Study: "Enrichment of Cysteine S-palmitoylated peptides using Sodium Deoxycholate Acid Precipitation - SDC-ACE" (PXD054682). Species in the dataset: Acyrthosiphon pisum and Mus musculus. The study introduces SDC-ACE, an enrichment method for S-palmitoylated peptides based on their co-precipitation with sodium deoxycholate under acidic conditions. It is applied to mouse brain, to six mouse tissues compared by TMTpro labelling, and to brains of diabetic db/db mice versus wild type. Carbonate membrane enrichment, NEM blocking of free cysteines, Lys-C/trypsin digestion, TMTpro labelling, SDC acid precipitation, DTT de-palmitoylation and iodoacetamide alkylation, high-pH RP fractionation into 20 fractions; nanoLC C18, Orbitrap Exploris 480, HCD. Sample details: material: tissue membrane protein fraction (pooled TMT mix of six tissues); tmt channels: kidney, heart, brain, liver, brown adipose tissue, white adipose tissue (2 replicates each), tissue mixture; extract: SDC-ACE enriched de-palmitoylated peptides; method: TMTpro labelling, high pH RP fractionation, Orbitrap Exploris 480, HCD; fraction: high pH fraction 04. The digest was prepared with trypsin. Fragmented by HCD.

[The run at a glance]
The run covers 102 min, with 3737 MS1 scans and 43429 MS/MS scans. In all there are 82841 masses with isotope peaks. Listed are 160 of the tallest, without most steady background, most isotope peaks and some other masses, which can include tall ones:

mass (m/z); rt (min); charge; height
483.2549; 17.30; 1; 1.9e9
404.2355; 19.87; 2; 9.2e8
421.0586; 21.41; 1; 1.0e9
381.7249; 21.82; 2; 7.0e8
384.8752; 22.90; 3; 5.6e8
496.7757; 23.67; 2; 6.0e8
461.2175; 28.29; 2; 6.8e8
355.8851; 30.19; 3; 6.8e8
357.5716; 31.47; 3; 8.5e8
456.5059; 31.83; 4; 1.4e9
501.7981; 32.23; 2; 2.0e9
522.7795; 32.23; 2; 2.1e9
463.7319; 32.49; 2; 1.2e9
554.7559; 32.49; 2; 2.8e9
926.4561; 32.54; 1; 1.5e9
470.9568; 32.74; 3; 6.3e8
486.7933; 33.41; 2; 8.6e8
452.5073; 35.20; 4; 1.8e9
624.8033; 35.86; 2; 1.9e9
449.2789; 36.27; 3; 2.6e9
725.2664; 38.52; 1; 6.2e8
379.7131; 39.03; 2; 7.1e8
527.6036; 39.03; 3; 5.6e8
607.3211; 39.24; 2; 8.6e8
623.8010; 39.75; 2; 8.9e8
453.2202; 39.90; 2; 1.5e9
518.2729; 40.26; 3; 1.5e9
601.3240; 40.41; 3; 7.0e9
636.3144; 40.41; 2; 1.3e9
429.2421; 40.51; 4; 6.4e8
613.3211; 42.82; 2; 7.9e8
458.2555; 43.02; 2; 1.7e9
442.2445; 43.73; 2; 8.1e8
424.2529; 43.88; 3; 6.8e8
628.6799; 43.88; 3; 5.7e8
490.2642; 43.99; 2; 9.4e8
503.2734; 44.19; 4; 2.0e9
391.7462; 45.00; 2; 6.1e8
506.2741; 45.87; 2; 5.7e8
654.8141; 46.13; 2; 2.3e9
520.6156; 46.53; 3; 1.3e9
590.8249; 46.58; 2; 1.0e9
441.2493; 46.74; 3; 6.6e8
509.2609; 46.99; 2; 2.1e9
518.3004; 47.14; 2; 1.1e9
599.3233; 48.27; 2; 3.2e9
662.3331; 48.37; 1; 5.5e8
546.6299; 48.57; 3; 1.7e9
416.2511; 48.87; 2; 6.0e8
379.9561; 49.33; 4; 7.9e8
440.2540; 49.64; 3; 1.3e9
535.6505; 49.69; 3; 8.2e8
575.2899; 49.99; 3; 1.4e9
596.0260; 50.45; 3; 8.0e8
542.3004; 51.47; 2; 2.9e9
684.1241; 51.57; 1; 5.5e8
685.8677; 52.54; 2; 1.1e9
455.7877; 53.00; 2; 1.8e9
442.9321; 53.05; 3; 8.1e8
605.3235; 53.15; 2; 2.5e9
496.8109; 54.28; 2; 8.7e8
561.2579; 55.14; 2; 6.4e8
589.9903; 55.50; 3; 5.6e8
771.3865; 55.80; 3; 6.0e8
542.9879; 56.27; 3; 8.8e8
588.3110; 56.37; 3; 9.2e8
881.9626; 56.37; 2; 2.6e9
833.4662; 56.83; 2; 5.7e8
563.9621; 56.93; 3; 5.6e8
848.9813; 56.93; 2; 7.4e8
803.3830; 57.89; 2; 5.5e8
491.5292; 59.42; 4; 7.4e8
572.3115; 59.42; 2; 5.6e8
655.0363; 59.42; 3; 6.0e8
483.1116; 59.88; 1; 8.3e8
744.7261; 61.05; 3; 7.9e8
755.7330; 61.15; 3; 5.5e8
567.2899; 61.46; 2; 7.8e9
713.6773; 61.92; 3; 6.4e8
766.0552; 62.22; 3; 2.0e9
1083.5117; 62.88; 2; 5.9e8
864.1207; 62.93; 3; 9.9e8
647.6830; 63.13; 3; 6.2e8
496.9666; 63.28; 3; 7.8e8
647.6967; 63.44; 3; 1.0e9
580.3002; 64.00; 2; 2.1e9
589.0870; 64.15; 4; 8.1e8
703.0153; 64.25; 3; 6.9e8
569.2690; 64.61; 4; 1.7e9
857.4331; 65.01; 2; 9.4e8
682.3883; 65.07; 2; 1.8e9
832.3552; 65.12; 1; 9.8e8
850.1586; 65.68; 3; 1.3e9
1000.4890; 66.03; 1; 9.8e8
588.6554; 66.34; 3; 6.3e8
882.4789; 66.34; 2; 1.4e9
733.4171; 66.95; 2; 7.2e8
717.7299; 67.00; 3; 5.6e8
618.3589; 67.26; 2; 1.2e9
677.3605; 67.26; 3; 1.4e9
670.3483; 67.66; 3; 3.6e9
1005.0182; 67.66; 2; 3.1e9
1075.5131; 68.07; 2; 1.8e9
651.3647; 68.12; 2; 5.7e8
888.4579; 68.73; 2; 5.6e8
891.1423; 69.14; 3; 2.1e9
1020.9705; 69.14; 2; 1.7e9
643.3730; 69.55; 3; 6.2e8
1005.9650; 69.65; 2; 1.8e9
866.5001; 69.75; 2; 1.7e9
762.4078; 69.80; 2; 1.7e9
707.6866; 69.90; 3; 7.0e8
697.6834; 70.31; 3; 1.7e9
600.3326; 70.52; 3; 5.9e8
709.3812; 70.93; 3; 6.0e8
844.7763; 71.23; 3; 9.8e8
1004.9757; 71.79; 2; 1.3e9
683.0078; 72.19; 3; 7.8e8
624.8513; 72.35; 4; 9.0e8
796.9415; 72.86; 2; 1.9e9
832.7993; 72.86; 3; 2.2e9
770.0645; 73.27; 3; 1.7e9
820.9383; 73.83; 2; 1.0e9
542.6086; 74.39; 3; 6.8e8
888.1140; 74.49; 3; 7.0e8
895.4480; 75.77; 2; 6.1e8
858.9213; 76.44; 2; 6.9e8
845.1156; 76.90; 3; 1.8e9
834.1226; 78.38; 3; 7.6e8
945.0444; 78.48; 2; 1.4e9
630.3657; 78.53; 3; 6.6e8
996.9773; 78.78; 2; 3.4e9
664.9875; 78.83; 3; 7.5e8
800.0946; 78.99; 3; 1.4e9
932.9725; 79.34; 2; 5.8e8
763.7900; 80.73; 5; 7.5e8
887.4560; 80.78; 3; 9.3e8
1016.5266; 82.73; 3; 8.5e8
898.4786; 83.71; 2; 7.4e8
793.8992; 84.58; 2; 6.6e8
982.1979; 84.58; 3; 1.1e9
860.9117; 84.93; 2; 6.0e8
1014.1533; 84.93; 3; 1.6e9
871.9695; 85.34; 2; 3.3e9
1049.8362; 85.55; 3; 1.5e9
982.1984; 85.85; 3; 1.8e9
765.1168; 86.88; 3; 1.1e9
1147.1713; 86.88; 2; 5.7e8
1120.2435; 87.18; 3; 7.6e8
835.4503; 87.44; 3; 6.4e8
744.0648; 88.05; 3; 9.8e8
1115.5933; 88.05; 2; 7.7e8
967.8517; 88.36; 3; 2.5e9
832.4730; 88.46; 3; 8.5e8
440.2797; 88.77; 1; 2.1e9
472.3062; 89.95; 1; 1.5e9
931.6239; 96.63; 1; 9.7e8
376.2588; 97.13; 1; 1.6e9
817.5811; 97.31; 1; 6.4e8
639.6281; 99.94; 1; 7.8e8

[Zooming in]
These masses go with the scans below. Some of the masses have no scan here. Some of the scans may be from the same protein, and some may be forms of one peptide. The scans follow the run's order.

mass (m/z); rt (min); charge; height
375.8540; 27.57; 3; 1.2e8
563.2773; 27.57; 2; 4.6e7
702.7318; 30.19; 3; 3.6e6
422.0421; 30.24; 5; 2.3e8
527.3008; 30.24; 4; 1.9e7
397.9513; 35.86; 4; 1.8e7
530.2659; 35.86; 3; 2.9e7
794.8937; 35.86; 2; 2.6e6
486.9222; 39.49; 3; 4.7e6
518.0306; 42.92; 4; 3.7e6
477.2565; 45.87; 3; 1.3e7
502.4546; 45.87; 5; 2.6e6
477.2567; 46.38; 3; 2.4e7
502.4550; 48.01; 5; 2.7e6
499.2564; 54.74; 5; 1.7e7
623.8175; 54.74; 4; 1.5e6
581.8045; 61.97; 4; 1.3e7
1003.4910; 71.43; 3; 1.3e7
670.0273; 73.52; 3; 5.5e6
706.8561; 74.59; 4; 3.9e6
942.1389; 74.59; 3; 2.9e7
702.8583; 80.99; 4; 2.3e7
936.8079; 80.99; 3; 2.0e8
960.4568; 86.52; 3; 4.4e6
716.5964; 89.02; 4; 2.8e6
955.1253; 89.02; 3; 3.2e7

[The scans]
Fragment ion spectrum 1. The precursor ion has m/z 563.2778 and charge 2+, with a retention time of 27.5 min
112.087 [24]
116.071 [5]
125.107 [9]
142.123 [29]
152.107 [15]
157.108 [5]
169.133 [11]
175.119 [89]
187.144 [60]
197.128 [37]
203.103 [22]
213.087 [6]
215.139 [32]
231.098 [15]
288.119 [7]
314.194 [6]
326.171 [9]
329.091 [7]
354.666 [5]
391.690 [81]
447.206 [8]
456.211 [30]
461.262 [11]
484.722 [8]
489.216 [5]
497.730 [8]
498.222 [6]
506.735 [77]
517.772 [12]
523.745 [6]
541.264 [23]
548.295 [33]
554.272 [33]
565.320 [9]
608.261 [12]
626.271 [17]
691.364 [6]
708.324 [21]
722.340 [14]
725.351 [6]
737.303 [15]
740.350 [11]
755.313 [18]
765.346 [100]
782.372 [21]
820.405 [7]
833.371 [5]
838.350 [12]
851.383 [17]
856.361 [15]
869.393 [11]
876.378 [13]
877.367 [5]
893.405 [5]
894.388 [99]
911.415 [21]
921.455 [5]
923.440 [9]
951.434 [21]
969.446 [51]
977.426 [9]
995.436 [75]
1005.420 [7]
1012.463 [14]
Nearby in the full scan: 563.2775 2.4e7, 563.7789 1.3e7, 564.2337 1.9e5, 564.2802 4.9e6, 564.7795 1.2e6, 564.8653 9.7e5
Fragment assignments: y1 175.119, y4 565.320, y5 725.351, y6 782.372, y6^2 391.690, y7 911.415, y7^2 456.211, y8 1012.463, y8^2 506.735, b2 215.139, b8 951.434, y1-18 157.108, y2-17 314.194, y3-17 461.262, y4-17 548.295, y5-17 708.324, y5-17^2 354.666, y6-17 765.346, y7-18 893.405, y7-17 894.388, y7-18^2 447.206, y8-17 995.436, y8-18^2 497.730, y8-17^2 498.222, b2-18 197.128, b3-18 326.171, a2 187.144, a8 923.440, prec-18^2 554.272, int TE-28 203.103, int TE-18 213.087, int TE 231.098, int TEG 288.119, immonium R-17 112.087
Putative peptide: LTEGC[Carbamidomethyl]SFRR
Certainty: 0.99
Alternatives: none

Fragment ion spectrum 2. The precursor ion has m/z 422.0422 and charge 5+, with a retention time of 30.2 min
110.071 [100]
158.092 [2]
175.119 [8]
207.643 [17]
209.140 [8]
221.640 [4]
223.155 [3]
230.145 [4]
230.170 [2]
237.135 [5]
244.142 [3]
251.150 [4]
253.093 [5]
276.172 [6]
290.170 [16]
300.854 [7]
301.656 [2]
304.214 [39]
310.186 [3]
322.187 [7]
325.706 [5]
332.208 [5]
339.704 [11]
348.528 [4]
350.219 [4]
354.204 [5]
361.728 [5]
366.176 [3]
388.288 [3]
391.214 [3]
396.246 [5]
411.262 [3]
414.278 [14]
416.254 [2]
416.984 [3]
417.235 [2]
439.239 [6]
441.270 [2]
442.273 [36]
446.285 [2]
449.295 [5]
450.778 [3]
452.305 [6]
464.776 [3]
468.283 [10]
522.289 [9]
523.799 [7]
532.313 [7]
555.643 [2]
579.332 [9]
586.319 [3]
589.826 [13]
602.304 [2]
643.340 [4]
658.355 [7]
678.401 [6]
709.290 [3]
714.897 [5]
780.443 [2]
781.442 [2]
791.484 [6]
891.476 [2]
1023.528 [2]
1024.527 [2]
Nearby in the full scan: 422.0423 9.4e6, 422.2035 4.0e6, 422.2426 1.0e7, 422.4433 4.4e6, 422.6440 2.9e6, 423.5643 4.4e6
Fragment assignments: y1 175.119, y2^2 304.214, y3^2 361.728, y4^2 411.262, y5^2 468.283, y6^2 532.313, y7^2 589.826, y8^2 658.355, y8^3 439.239, y9^2 714.897, y11^3 555.643, b1 442.273, b1^2 221.640, b2 579.332, b2^2 290.170, b3 678.401, b3^2 339.704, b4 791.484, b4^2 396.246, b5^2 464.776, b5^3 310.186, b6^2 522.289, b6^3 348.528, b7^2 586.319, b7^3 391.214, b8^2 643.340, y1-17 158.092, y6-17^2 523.799, a1 414.278, int HV-28 209.140, int LH-28 223.155, int HV 237.135, int LH 251.150, int HD 253.093, int HVL 350.219, int LHD 366.176, immonium H 110.071
Putative peptide: [TMTpro]-HHVLHDQNVDK[TMTpro]R
Certainty: 0.99
Alternatives: none

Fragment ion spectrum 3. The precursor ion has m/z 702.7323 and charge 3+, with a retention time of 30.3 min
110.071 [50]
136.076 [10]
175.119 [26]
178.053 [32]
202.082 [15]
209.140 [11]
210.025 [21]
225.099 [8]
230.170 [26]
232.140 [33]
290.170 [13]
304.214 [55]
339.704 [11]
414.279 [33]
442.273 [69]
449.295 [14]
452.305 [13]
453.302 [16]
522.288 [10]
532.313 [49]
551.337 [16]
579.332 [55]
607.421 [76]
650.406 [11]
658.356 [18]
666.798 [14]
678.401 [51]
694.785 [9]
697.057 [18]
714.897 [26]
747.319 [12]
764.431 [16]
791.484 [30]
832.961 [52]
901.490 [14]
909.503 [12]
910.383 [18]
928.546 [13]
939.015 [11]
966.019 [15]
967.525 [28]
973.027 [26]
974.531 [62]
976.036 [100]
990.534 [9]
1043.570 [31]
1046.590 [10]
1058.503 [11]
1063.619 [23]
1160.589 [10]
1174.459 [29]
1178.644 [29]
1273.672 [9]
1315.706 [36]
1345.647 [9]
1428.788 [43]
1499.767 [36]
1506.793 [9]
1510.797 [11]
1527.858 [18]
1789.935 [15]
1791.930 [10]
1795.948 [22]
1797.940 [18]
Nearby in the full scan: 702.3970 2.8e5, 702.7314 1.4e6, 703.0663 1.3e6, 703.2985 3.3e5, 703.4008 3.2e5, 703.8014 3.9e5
Same neutral mass as scan 2, in a different charge state and at about the same time. Shared peaks include that scan's b3^2, b4, b6^2, y1, y2^2, y6^2, y8^2 and y9^2.
Fragment assignments: y1 175.119, y2 607.421, y2^2 304.214, y6 1063.619, y6^2 532.313, y7 1178.644, y8 1315.706, y8^2 658.356, y9 1428.788, y9^2 714.897, y10 1527.858, y10^2 764.431, y11^2 832.961, b1 442.273, b2 579.332, b2^2 290.170, b3 678.401, b3^2 339.704, b4 791.484, b5 928.546, b6 1043.570, b6^2 522.288, b10 1499.767, y6-17 1046.590, a1 414.279, a2 551.337, a3 650.406, prec-17^3 697.057, immonium H 110.071
Putative peptide: [TMTpro]-HHVLHDQNVDK[TMTpro]R
Certainty: 0.99
Alternatives: none

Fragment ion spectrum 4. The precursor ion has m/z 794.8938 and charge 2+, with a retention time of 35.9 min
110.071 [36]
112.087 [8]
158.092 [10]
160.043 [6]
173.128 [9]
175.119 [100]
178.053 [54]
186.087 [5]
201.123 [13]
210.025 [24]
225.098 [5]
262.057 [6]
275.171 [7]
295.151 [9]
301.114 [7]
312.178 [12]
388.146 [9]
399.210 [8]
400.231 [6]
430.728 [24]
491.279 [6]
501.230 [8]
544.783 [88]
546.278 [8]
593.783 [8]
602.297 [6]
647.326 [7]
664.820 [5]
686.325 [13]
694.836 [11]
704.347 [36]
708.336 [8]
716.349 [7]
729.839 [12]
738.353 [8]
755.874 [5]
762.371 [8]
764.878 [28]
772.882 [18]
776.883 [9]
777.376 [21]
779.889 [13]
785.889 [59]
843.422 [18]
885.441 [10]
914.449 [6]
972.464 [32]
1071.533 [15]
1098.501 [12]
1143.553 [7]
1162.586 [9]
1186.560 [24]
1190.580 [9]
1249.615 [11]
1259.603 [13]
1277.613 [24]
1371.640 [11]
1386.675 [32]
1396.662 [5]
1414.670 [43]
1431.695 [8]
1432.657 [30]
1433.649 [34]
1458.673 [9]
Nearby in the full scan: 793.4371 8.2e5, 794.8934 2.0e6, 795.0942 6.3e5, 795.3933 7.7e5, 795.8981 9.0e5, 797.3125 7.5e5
Fragment assignments: y1 175.119, y2 312.178, y3 399.210, y4 546.278, y5 647.326, y6 704.347, y7^2 430.728, y9^2 544.783, y10^2 602.297, y12^2 694.836, y13^2 738.353, b2 201.123, b5 501.230, b8 885.441, b11 1190.580, b12 1277.613, b13 1414.670, y1-17 158.092, y2-17 295.151, y7-17 843.422, y8-17 972.464, y9-17 1071.533, y10-17 1186.560, y10-17^2 593.783, y12-17 1371.640, y13-17 1458.673, y13-17^2 729.839, b12-18 1259.603, b13-18 1396.662, a2 173.128, a11 1162.586, a12 1249.615, a13 1386.675, prec-18^2 785.889, int GQ 186.087, int SH 225.098, int GQD 301.114, int SGQD 388.146, immonium H 110.071, immonium R-17 112.087
Putative peptide: LSGQDVERGTFSHR
Certainty: 0.99
Alternatives: none

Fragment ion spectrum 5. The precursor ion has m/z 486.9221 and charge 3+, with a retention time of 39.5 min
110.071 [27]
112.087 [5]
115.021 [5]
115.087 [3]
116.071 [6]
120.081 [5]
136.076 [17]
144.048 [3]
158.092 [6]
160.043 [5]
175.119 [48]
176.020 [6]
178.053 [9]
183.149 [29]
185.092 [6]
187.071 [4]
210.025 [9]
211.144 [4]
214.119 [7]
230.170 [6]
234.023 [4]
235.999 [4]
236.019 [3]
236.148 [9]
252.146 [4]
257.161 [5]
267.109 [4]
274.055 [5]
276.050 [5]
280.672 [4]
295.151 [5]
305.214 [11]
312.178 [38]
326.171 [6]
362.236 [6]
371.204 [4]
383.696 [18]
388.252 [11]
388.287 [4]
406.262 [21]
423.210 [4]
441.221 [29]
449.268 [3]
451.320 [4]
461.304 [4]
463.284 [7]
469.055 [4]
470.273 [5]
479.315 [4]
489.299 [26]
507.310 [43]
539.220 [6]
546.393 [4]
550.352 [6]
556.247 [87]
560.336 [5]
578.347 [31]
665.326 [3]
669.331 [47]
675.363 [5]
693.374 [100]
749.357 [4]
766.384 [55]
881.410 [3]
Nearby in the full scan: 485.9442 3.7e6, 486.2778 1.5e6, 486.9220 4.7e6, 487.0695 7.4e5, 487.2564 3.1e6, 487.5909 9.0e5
Fragment assignments: y1 175.119, y2 312.178, y3 441.221, y4 556.247, y5 669.331, y6 766.384, y6^2 383.696, y7 881.410, b1 406.262, b2 507.310, b3 578.347, b4 693.374, y1-17 158.092, y2-17 295.151, y3-18 423.210, y4-17 539.220, y6-17 749.357, b2-18 489.299, b3-18 560.336, b4-18 675.363, a2 479.315, a3 550.352, int PI-28 183.149, int AD 187.071, int PI 211.144, int EH 267.109, int DPI 326.171, immonium H 110.071, immonium R-17 112.087, intact tag 305.214
Putative peptide: [TMTpro]-TTADPIDEHR
Certainty: 0.99
Alternatives: none

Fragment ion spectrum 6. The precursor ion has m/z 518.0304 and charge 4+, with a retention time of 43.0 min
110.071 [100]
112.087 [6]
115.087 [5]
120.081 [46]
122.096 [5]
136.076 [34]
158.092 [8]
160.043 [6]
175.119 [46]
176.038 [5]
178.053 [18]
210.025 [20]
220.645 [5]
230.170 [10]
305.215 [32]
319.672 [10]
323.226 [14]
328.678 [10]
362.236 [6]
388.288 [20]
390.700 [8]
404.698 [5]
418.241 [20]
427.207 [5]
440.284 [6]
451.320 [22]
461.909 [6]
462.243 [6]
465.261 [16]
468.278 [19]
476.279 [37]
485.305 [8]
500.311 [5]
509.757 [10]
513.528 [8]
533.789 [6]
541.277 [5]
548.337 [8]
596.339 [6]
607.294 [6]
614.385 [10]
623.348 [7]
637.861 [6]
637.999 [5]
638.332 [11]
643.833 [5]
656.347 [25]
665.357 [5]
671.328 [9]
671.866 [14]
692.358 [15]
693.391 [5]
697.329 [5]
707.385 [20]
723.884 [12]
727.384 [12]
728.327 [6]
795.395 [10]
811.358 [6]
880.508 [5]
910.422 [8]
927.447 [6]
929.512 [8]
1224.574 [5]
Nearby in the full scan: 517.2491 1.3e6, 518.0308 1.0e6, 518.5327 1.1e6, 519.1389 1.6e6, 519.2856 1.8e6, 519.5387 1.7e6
Fragment assignments: y1 175.119, y4 418.241, y6 656.347, y6^2 328.678, y7 727.384, y9^2 637.861, y11^2 723.884, b1 362.236, b2 476.279, b3 623.348, b5 795.395, b6 910.422, b7^2 671.866, b8^2 707.385, y1-17 158.092, y6-18 638.332, y6-18^2 319.672, prec-18^4 513.528, int DK[TMTpro] 548.337, immonium H 110.071, immonium R-17 112.087, immonium F 120.081, intact tag 305.215
Putative peptide: [TMTpro]-GNFGDDK[TMTpro]AHTGSVR
Certainty: 0.99
Alternatives: none

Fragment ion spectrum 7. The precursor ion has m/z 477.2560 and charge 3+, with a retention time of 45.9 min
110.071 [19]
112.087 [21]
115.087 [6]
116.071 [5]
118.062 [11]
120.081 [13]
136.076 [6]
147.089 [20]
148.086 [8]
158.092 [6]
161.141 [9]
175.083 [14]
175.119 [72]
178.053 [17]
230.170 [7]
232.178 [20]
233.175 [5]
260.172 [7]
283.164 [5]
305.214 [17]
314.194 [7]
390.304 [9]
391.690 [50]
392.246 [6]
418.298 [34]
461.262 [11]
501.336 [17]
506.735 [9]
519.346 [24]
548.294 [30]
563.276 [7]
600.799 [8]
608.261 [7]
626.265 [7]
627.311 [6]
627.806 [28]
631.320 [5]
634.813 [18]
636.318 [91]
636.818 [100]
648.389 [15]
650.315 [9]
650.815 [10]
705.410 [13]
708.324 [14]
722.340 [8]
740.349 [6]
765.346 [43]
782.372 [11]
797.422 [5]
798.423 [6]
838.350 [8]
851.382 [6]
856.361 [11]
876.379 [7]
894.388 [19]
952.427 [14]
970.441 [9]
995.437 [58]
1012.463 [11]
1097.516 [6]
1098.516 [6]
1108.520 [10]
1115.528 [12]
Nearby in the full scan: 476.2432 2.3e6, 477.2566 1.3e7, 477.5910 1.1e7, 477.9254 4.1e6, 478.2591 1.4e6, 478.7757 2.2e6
Against scan 1, this peptide measures about 304.21 Da heavier. Shared peaks include scan 1's y1, y6, y6^2, y8 and y8^2. Shifted by that mass: that scan's b2 to 519.346.
Fragment assignments: y1 175.119, y4^2 283.164, y6 782.372, y6^2 391.690, y8 1012.463, y8^2 506.735, b1 418.298, b2 519.346, b3 648.389, b4 705.410, y1-17 158.092, y2-17 314.194, y3-17 461.262, y4-17 548.294, y5-17 708.324, y6-17 765.346, y7-17 894.388, y8-17 995.437, b2-18 501.336, a1 390.304, immonium R-17 112.087, immonium F 120.081, intact tag 305.214
Putative peptide: [TMTpro]-LTEGC[Carbamidomethyl]SFRR
Certainty: 0.99
Alternatives: none

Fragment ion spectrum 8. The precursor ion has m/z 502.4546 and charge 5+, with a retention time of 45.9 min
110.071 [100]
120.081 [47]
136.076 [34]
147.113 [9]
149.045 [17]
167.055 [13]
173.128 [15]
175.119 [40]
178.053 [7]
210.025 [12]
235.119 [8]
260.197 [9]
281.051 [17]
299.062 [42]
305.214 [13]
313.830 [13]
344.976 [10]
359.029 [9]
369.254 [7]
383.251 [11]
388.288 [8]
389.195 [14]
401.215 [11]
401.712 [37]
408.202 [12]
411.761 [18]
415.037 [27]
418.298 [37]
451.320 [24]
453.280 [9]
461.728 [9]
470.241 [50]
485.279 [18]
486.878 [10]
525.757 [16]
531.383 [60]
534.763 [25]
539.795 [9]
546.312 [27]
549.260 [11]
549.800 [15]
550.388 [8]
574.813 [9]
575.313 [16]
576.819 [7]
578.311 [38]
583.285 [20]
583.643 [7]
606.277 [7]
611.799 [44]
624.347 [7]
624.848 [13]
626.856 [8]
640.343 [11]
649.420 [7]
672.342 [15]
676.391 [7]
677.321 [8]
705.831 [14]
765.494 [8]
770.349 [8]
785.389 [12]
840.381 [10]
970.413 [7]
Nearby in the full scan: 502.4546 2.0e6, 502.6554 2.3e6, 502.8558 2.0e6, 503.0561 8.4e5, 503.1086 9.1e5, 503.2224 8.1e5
Fragment assignments: y1 175.119, y3 401.215, y7^2 401.712, y8^2 470.241, y8^3 313.830, y9^2 534.763, y10^2 583.285, y10^3 389.195, y11^2 611.799, y11^3 408.202, y12^2 677.321, y13^2 705.831, y14^2 770.349, b1 418.298, b2 531.383, b4 765.494, b4^2 383.251, b5^2 411.761, b6^2 485.279, b7^2 549.800, b8^2 578.311, b10^2 672.342, b12^2 785.389, y8-17^2 461.728, y9-18^2 525.757, int PH 235.119, immonium H 110.071, intact tag 305.214
Putative peptide: [TMTpro]-LLPHGM[Oxidation]EGMGPEHSSARPER
Certainty: 0.99
Alternatives: none

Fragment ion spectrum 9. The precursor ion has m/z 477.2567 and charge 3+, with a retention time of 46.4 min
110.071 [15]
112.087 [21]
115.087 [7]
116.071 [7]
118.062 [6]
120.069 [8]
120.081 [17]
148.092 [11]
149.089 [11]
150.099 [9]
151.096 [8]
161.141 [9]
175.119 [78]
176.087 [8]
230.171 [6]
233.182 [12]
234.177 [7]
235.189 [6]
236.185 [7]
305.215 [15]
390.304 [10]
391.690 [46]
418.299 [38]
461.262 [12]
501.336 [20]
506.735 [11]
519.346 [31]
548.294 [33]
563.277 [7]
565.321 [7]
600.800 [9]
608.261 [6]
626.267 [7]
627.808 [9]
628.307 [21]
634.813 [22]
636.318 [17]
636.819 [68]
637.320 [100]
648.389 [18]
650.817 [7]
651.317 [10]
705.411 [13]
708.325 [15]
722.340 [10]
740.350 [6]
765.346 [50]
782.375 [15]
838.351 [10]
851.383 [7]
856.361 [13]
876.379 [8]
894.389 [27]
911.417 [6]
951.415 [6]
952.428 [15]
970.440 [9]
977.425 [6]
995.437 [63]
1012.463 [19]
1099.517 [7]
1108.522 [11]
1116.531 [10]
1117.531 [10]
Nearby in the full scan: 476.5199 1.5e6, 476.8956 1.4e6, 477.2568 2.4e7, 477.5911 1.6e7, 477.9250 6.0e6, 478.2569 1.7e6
Same precursor as scan 7. Shared peaks include that scan's b2, b3, b4, y1, y6, y6^2, y8 and y8^2.
Fragment assignments: y1 175.119, y4 565.321, y6 782.375, y6^2 391.690, y7 911.417, y8 1012.463, y8^2 506.735, b1 418.299, b2 519.346, b3 648.389, b4 705.411, y3-17 461.262, y4-17 548.294, y5-17 708.325, y6-17 765.346, y7-17 894.389, y8-17 995.437, b2-18 501.336, a1 390.304, immonium R-17 112.087, immonium F 120.081, intact tag 305.215
Putative peptide: [TMTpro]-LTEGC[Carbamidomethyl]SFRR
Certainty: 0.99
Alternatives: none

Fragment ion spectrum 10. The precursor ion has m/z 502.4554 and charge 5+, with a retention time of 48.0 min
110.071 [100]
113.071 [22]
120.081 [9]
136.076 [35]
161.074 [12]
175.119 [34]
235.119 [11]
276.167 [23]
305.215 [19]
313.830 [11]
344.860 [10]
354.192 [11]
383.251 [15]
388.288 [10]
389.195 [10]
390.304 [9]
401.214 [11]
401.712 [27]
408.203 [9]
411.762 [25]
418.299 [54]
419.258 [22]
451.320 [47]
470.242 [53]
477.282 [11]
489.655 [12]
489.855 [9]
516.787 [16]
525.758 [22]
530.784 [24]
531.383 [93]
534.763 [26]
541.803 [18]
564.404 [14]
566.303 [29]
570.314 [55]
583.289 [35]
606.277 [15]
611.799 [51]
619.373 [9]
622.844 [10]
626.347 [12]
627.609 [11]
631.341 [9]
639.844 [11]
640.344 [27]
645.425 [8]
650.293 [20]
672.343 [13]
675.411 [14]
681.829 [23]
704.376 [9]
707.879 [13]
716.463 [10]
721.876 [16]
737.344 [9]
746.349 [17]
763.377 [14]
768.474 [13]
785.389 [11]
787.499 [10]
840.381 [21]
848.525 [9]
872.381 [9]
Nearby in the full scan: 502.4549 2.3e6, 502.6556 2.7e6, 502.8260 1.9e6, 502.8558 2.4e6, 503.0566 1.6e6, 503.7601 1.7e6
Same precursor as scan 8, but 2 min later. A modification may sit on another residue here, which would move the fragments between the two sites. Shared peaks include scan 8's y7^2, y8^2, y8^3, y9^2, y10^2, y10^3, y11^2 and y11^3.
Fragment assignments: y1 175.119, y3 401.214, y7^2 401.712, y8^2 470.242, y8^3 313.830, y9^2 534.763, y10^2 583.289, y10^3 389.195, y11^2 611.799, y11^3 408.203, y16^2 872.381, y17^3 627.609, b1 418.299, b2 531.383, b4^2 383.251, b5^2 411.762, b6^2 477.282, b7^2 541.803, b8^2 570.314, b10^2 672.343, b12^2 785.389, y9-18^2 525.758, y16-64^2 840.381, a1 390.304, prec-64^5 489.655, int PH 235.119, immonium H 110.071, intact tag 305.215, prec-64^5 M+1 489.855
Putative peptide: [TMTpro]-LLPHGMEGM[Oxidation]GPEHSSARPER
Certainty: 0.98
Alternatives: none

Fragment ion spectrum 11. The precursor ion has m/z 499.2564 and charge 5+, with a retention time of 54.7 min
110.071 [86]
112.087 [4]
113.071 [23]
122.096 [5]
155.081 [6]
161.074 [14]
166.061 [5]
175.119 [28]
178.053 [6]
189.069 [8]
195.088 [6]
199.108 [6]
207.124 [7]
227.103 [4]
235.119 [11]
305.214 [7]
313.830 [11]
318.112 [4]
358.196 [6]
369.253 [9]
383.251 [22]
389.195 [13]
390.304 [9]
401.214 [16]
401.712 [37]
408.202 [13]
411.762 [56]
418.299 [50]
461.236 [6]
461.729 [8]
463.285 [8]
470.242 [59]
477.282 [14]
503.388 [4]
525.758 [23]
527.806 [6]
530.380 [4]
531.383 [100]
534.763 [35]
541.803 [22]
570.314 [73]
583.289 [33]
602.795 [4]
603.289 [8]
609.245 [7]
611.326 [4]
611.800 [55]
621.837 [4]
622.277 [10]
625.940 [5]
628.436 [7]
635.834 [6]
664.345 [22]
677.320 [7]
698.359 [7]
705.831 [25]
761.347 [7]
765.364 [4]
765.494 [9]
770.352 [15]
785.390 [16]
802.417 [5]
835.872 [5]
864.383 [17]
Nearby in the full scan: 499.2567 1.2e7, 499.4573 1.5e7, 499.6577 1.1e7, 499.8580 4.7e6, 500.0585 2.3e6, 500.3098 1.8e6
Relative to scan 8, this peptide measures about 15.99 Da lighter. Shared peaks include scan 8's y9^2, y10^2, y10^3, y11^2, y11^3, y12^2, y13^2 and y14^2. Moved by the same mass, divided by the ion's charge: scan 8's b6^2 to 477.282, b7^2 to 541.803, b8^2 to 570.314, b10^2 to 664.345.
Fragment assignments: y1 175.119, y3 401.214, y6^2 358.196, y7 802.417, y7^2 401.712, y8^2 470.242, y8^3 313.830, y9^2 534.763, y10^2 583.289, y10^3 389.195, y11^2 611.800, y11^3 408.202, y12^2 677.320, y13^2 705.831, y14^2 770.352, y15^2 835.872, y16^2 864.383, y17^3 622.277, b1 418.299, b2 531.383, b3 628.436, b4 765.494, b4^2 383.251, b5^2 411.762, b6^2 477.282, b7^2 541.803, b8^2 570.314, b9^2 635.834, b10^2 664.345, y5-17 611.326, y6-17 698.359, y7-17 785.390, y8-18^2 461.236, y8-17^2 461.729, y9-18^2 525.758, y11-18^2 602.795, y11-17^2 603.289, y14-18^2 761.347, a1 390.304, a2 503.388, int GP 155.081, int GM-28 161.074, int GM 189.069, int HG 195.088, int PE-28 199.108, int PH-28 207.124, int PE 227.103, int PH 235.119, int GME 318.112, int PHGMEG 609.245, immonium H 110.071, immonium R-17 112.087, intact tag 305.214
Putative peptide: [TMTpro]-LLPHGMEGMGPEHSSARPER
Certainty: 0.99
Alternatives: none

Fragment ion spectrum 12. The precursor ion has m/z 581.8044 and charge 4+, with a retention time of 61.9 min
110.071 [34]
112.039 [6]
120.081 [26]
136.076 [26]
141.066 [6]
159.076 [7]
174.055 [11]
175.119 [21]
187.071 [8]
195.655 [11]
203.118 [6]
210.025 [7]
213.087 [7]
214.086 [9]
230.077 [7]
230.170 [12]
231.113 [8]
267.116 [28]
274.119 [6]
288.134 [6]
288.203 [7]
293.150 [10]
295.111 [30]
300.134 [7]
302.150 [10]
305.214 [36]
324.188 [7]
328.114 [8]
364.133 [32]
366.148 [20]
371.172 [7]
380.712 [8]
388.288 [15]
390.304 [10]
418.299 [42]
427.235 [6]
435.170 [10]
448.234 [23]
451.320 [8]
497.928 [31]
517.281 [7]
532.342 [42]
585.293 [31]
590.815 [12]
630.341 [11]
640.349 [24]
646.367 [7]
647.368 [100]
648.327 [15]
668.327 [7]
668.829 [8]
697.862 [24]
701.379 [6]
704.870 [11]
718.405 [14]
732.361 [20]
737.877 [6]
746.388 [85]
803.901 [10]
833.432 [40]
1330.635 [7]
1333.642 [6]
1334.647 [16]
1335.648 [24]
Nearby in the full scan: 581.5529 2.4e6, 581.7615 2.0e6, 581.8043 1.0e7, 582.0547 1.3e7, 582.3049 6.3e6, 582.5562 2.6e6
Fragment assignments: y1 175.119, y2 288.203, y3 448.234, y4 585.293, y4^2 293.150, y5 732.361, y7^2 640.349, y7^3 427.235, y8^2 697.862, y9^2 746.388, y9^3 497.928, y10^2 803.901, b1 418.299, b2 532.342, b3 647.368, b4 718.405, b5 833.432, y9-17^2 737.877, b3-17 630.341, b4-17 701.379, a1 390.304, int DA-28 159.076, int DA 187.071, int DP 213.087, int ND 230.077, int DPD 328.114, immonium H 110.071, immonium F 120.081, intact tag 305.214
Putative peptide: [TMTpro]-LNDADPDDK[TMTpro]FHC[Carbamidomethyl]LR
Certainty: 0.99
Alternatives: none

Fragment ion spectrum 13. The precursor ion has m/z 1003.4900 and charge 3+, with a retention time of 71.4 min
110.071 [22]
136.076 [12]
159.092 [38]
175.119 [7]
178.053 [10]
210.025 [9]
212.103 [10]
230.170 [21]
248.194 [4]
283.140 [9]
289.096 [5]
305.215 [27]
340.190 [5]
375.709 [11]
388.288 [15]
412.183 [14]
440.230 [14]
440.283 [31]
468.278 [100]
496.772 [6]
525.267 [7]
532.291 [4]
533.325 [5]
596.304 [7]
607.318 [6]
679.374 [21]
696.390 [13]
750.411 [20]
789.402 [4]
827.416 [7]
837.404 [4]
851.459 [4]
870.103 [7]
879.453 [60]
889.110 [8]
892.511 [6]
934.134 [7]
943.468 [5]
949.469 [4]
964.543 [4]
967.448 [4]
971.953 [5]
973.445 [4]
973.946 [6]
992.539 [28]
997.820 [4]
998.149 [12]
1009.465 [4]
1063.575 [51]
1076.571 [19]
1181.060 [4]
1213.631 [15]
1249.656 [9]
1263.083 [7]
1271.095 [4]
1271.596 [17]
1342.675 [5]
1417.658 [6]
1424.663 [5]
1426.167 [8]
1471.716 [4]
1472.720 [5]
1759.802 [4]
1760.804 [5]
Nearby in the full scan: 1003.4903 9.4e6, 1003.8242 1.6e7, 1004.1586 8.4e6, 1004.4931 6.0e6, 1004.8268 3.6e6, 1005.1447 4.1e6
Fragment assignments: y6 1076.571, y7 1213.631, y7^2 607.318, y8 1342.675, y9 1471.716, y11 1759.802, y12^2 973.445, y18^2 1271.095, b1 468.278, b3 679.374, b4 750.411, b5 879.453, b6 992.539, b7 1063.575, b8 1249.656, a1 440.283, a5 851.459, a6 964.543, prec-17^3 997.820, int PN 212.103, int PNA 283.140, int C[Carbamidomethyl]Q 289.096, int PNAE 412.183, int PNAEL 525.267, int PNAELA 596.304, immonium H 110.071, immonium Y 136.076, immonium W 159.092, intact tag 305.215, y12^2 M+1 973.946, prec-17^3 M+1 998.149, y9 M+1 1472.720, y11 M+1 1760.804
Putative peptide: [TMTpro]-YPNAELAWC[Carbamidomethyl]QEEHK[TMTpro]NQGYY
Certainty: 0.99
Alternatives: none

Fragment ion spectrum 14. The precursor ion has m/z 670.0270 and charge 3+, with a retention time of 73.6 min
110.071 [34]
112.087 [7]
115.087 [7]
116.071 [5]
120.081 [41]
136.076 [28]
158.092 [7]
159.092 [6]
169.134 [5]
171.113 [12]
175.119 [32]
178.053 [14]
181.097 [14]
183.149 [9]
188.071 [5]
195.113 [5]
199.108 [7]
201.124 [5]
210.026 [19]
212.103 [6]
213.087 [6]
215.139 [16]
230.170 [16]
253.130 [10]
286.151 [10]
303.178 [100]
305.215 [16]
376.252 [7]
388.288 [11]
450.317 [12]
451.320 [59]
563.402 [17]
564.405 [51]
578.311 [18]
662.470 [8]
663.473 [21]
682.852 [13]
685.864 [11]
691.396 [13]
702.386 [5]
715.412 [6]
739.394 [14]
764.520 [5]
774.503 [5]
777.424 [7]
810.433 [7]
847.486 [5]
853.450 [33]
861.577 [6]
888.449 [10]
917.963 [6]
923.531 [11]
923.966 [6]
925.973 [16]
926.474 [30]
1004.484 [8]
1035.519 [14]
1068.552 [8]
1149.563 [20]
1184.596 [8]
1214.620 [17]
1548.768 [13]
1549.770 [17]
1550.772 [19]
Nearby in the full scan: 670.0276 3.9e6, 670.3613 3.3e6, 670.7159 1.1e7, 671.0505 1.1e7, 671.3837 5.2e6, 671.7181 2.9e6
Fragment assignments: y1 175.119, y2 303.178, y6 715.412, y8 1004.484, y10 1214.620, y11^2 685.864, b1 376.252, b9^2 682.852, b10^2 739.394, b12^2 853.450, y1-17 158.092, y2-17 286.151, b4-17 777.424, immonium R-17 112.087, immonium F 120.081, intact tag 305.215
Putative peptide: [TMTpro]-AFDRPIC[Carbamidomethyl]EALLDQR
Certainty: 0.99
Alternatives: none

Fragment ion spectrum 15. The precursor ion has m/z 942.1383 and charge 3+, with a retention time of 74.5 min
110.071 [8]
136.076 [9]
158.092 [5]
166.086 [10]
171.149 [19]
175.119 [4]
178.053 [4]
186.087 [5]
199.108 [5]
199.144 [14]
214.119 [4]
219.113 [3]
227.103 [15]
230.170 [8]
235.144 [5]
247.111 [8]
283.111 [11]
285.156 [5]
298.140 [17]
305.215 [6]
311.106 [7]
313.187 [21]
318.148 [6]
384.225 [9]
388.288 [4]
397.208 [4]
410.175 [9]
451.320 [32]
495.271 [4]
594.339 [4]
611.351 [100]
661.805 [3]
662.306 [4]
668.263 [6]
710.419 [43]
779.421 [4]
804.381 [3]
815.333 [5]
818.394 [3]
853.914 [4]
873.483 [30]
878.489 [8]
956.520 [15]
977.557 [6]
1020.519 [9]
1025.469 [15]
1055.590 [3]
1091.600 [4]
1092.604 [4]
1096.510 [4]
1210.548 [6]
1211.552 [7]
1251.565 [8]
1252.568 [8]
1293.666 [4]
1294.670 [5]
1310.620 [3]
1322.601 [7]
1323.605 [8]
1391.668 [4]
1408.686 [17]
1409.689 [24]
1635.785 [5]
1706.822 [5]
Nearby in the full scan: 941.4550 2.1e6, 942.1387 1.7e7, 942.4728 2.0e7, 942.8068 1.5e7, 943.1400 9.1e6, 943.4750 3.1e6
Fragment assignments: y1 451.320, y2 611.351, y3 710.419, y4 873.483, y5 1020.519, b2 199.144, b3 313.187, b4 384.225, b8 878.489, b9 977.557, b10 1091.600, b12 1293.666, b13 1408.686, y5-64 956.520, y6-64 1055.590, b13-17 1391.668, a2 171.149, int NA-28 158.092, int NA 186.087, int PE-28 199.108, int VN 214.119, int PE 227.103, int VM[Oxidation] 247.111, int M[Oxidation]Y-28 283.111, int VNA 285.156, int PEA 298.140, int M[Oxidation]Y 311.106, int AVM[Oxidation] 318.148, int PEAV 397.208, int VM[Oxidation]Y 410.175, int PIFH 495.271, int PIFHV 594.339, immonium H 110.071, immonium Y 136.076, intact tag 305.215, b10 M+1 1092.604, b12 M+1 1294.670, b13 M+1 1409.689
Putative peptide: VVNAPIFHVNSDDPEAVM[Oxidation]YVC[Carbamidomethyl]K[TMTpro]
Certainty: 0.99
Alternatives: none

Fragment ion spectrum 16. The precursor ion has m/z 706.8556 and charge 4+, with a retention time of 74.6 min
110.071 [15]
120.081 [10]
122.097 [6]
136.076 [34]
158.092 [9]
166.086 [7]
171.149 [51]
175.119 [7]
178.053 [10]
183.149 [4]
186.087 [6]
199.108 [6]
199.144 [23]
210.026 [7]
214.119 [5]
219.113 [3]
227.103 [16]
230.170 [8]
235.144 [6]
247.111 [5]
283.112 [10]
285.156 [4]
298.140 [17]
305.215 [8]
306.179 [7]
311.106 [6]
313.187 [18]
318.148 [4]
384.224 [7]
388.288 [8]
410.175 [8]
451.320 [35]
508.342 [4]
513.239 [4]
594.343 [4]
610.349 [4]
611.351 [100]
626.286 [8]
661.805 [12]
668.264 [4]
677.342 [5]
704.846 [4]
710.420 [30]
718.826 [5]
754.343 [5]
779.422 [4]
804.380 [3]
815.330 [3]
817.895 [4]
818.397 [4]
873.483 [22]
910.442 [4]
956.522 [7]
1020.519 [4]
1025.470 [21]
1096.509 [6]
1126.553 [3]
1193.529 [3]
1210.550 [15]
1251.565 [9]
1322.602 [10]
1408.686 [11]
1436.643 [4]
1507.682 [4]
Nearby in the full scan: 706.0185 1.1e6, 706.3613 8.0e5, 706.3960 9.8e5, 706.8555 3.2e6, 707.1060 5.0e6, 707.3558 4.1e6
Same neutral mass as scan 15, in a different charge state and at about the same time. Recurring here: scan 15's b3, b4, b13, y1, y2, y3, y4 and y5.
Fragment assignments: y1 451.320, y2 611.351, y2^2 306.179, y3 710.420, y4 873.483, y5 1020.519, b2 199.144, b3 313.187, b4 384.224, b13 1408.686, b13^2 704.846, b15^2 817.895, y5-64 956.522, a2 171.149, int NA-28 158.092, int NA 186.087, int PE-28 199.108, int VN 214.119, int PE 227.103, int VM[Oxidation] 247.111, int M[Oxidation]Y-28 283.112, int VNA 285.156, int PEA 298.140, int M[Oxidation]Y 311.106, int AVM[Oxidation] 318.148, int VM[Oxidation]Y 410.175, int PIFHV 594.343, immonium H 110.071, immonium F 120.081, immonium Y 136.076, intact tag 305.215, b15^2 M+1 818.397
Putative peptide: VVNAPIFHVNSDDPEAVM[Oxidation]YVC[Carbamidomethyl]K[TMTpro]
Certainty: 0.90
Alternatives: none

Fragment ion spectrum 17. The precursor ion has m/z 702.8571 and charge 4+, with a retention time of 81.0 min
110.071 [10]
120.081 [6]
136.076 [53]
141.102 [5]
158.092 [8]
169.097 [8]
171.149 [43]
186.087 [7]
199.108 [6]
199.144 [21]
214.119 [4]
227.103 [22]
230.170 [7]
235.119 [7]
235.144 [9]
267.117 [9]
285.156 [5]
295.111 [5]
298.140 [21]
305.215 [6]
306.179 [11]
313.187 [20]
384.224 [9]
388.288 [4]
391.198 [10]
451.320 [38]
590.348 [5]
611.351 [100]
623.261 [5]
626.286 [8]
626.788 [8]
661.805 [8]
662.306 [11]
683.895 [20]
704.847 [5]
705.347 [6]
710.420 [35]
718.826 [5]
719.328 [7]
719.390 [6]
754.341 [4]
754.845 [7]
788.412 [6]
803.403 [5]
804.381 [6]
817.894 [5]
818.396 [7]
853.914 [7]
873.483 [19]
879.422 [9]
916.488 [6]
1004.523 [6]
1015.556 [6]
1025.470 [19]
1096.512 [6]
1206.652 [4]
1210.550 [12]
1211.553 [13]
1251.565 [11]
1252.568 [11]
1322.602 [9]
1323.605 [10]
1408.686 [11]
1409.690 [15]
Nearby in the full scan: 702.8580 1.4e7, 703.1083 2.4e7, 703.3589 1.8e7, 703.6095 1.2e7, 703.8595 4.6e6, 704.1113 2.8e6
Compared with scan 15, the neutral mass is about 15.99 Da lighter. The peaks in common include that scan's b2, b3, b4, b13, y1, y2, y3 and y4. Moved by the same mass: that scan's y5 to 1004.523.
Fragment assignments: y1 451.320, y2 611.351, y2^2 306.179, y3 710.420, y4 873.483, y5 1004.523, b2 199.144, b3 313.187, b4 384.224, b13 1408.686, b13^2 704.847, b15^2 817.894, a2 171.149, int AP-28 141.102, int NA-28 158.092, int AP 169.097, int NA 186.087, int PE-28 199.108, int VN 214.119, int PE 227.103, int MY-28 267.117, int VNA 285.156, int MY 295.111, int PEA 298.140, immonium H 110.071, immonium F 120.081, immonium Y 136.076, intact tag 305.215, b13^2 M+1 705.347, b15^2 M+1 818.396, b13 M+1 1409.690
Putative peptide: VVNAPIFHVNSDDPEAVMYVC[Carbamidomethyl]K[TMTpro]
Certainty: 0.90
Alternatives: none

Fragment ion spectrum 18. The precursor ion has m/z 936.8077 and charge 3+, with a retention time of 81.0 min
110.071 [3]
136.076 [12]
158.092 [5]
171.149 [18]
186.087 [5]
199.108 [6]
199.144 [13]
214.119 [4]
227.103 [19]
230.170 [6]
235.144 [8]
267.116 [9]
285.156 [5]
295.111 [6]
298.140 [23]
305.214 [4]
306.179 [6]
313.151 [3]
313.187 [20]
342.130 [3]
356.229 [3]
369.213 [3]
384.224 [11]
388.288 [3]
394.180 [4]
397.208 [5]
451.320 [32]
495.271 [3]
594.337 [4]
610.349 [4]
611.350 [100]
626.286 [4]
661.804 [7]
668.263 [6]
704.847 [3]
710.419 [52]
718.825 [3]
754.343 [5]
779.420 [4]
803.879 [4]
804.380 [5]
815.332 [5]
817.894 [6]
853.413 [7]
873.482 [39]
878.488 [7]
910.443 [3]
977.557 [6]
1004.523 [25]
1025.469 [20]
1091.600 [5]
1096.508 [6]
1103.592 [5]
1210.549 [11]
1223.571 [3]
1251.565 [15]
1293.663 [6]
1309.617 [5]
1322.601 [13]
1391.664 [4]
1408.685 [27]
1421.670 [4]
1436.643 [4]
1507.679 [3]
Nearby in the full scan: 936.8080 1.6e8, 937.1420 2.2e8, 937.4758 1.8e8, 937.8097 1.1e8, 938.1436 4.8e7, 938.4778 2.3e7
Same neutral mass as scan 17, at another charge and at about the same time. The peaks in common include scan 17's b13^2, b15^2, y1, y2, y2^2, y3, y4 and y5.
Fragment assignments: y1 451.320, y2 611.350, y2^2 306.179, y3 710.419, y4 873.482, y5 1004.523, y6 1103.592, b2 199.144, b3 313.187, b4 384.224, b8 878.488, b9 977.557, b10 1091.600, b12 1293.663, b13 1408.685, b13^2 704.847, b15^2 817.894, b16^2 853.413, b13-17 1391.664, a2 171.149, a4 356.229, int NA-28 158.092, int NA 186.087, int PE-28 199.108, int VN 214.119, int PE 227.103, int MY-28 267.116, int VNA 285.156, int MY 295.111, int PEA 298.140, int DPE 342.130, int VMY 394.180, int PEAV 397.208, int PIFH 495.271, int PIFHV 594.337, immonium H 110.071, immonium Y 136.076, intact tag 305.214
Putative peptide: VVNAPIFHVNSDDPEAVMYVC[Carbamidomethyl]K[TMTpro]
Certainty: 0.99
Alternatives: none

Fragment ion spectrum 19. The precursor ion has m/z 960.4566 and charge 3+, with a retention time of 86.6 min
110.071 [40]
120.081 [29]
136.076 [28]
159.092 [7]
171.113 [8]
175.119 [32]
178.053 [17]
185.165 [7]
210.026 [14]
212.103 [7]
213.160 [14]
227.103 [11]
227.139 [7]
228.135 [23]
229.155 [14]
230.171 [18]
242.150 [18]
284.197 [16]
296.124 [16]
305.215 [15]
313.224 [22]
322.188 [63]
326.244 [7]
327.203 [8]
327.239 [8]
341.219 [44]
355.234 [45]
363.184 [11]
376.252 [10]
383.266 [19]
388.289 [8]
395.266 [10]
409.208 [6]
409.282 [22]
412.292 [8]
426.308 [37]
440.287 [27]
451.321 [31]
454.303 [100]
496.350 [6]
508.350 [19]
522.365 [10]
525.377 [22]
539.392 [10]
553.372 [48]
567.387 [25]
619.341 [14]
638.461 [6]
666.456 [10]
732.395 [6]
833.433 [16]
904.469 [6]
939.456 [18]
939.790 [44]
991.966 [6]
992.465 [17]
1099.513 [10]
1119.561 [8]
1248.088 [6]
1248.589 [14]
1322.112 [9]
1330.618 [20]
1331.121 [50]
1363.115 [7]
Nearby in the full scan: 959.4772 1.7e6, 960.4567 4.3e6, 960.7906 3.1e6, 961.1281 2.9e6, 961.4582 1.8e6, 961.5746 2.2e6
Fragment assignments: y1 175.119, y2 322.188, b1 376.252, b3 619.341, b5 833.433, b6 904.469, b8 1119.561, immonium F 120.081, immonium Y 136.076, intact tag 305.215
Putative peptide: [TMTpro]-AQDVDATNPNYEIM[Oxidation]C[Carbamidomethyl]MIRDFR
Certainty: 0.45
Alternatives: [TMTpro]-AQDVDATNPNYEIMC[Carbamidomethyl]M[Oxidation]IRDFR, probability 0.45

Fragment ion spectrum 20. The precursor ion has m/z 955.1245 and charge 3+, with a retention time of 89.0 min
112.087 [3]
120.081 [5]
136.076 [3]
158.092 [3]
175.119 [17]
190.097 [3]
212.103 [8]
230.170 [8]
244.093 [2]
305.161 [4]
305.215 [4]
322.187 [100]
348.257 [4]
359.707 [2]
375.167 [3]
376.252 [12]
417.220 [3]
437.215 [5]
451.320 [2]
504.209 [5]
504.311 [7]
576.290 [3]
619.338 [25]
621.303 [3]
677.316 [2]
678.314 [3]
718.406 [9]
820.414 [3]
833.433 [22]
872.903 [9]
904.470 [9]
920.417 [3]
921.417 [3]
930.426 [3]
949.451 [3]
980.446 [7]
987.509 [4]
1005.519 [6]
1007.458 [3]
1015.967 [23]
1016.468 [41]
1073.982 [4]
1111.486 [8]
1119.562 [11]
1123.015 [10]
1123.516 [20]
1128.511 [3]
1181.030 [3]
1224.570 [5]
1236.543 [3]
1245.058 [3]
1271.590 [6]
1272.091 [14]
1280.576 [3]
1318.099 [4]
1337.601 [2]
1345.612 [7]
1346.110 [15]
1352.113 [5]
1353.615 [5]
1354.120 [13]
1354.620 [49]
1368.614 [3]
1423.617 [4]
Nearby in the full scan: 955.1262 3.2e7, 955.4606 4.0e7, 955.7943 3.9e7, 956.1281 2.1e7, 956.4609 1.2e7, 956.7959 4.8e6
Fragment assignments: y1 175.119, y2 322.187, y3 437.215, y8 1128.511, y9^2 621.303, y13^2 872.903, y15^2 980.446, y16^2 1015.967, y18^2 1123.015, b1 376.252, b2 504.311, b3 619.338, b4 718.406, b5 833.433, b6 904.470, b7 1005.519, b8 1119.562, b19^2 1271.590, y1-17 158.092, y2-17 305.161, y4-17 576.290, y6-17 820.414, y8-17 1111.486, y9-17 1224.570, y10-17 1353.615, y10-17^2 677.316, y14-17^2 921.417, y16-17^2 1007.458, b7-18 987.509, a1 348.257, prec-17^3 949.451, int NP 212.103, int QD 244.093, int PNY 375.167, int PNYE 504.209, immonium R-17 112.087, immonium F 120.081, immonium Y 136.076, intact tag 305.215, y16^2 M+1 1016.468, y18^2 M+1 1123.516, b19^2 M+1 1272.091
Putative peptide: [TMTpro]-AQDVDATNPNYEIMC[Carbamidomethyl]MIRDFR
Certainty: 0.99
Alternatives: none

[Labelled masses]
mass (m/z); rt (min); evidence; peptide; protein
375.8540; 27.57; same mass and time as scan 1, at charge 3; LTEGC[Carbamidomethyl]SFRR; Rps27 (or a close relative)
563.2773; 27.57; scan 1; LTEGC[Carbamidomethyl]SFRR; Rps27 (or a close relative)
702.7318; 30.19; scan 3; [TMTpro]-HHVLHDQNVDK[TMTpro]R; Ogdh
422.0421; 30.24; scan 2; [TMTpro]-HHVLHDQNVDK[TMTpro]R; Ogdh
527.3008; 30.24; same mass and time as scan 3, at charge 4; [TMTpro]-HHVLHDQNVDK[TMTpro]R; Ogdh
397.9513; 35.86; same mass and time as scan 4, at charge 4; LSGQDVERGTFSHR; Ogdh
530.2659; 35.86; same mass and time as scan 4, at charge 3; LSGQDVERGTFSHR; Ogdh
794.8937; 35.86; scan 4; LSGQDVERGTFSHR; Ogdh
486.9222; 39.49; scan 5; [TMTpro]-TTADPIDEHR; Kif2a
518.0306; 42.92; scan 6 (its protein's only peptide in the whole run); [TMTpro]-GNFGDDK[TMTpro]AHTGSVR; Wdr36 (rests on one peptide)
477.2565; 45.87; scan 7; [TMTpro]-LTEGC[Carbamidomethyl]SFRR; Rps27 (or a close relative)
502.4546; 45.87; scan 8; [TMTpro]-LLPHGM[Oxidation]EGMGPEHSSARPER; Ogdh
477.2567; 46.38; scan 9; [TMTpro]-LTEGC[Carbamidomethyl]SFRR; Rps27 (or a close relative)
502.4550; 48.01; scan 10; [TMTpro]-LLPHGMEGM[Oxidation]GPEHSSARPER; Ogdh
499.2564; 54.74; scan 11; [TMTpro]-LLPHGMEGMGPEHSSARPER; Ogdh
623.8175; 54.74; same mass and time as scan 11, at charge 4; [TMTpro]-LLPHGMEGMGPEHSSARPER; Ogdh
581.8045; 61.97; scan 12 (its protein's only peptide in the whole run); [TMTpro]-LNDADPDDK[TMTpro]FHC[Carbamidomethyl]LR; Prp4k (rests on one peptide)
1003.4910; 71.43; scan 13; [TMTpro]-YPNAELAWC[Carbamidomethyl]QEEHK[TMTpro]NQGYY; Ogdh
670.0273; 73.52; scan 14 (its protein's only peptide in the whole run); [TMTpro]-AFDRPIC[Carbamidomethyl]EALLDQR; Neil1 (rests on one peptide)
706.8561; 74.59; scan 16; VVNAPIFHVNSDDPEAVM[Oxidation]YVC[Carbamidomethyl]K[TMTpro]; Ogdh
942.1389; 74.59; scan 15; VVNAPIFHVNSDDPEAVM[Oxidation]YVC[Carbamidomethyl]K[TMTpro]; Ogdh
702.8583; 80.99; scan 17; VVNAPIFHVNSDDPEAVMYVC[Carbamidomethyl]K[TMTpro]; Ogdh
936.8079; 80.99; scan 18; VVNAPIFHVNSDDPEAVMYVC[Carbamidomethyl]K[TMTpro]; Ogdh
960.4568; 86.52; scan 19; [TMTpro]-AQDVDATNPNYEIM[Oxidation]C[Carbamidomethyl]MIRDFR (site uncertain); Kif2a
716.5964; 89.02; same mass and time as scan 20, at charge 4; [TMTpro]-AQDVDATNPNYEIMC[Carbamidomethyl]MIRDFR; Kif2a
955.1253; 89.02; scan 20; [TMTpro]-AQDVDATNPNYEIMC[Carbamidomethyl]MIRDFR; Kif2a

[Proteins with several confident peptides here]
- Scans 2, 3, 4, 8, 10, 11, 13, 15, 16, 17 and 18: 5 peptides of 2-oxoglutarate dehydrogenase complex component E1 (Ogdh, Q60597). These scans cover residues 467-488, 673-698, 778-797 and 948-966 of its 1023 residues.
- Scans 5, 19 and 20: 2 peptides of Kinesin-like protein KIF2A (Kif2a, P28740). These scans cover residues 184-204 and 213-222 of its 705 residues.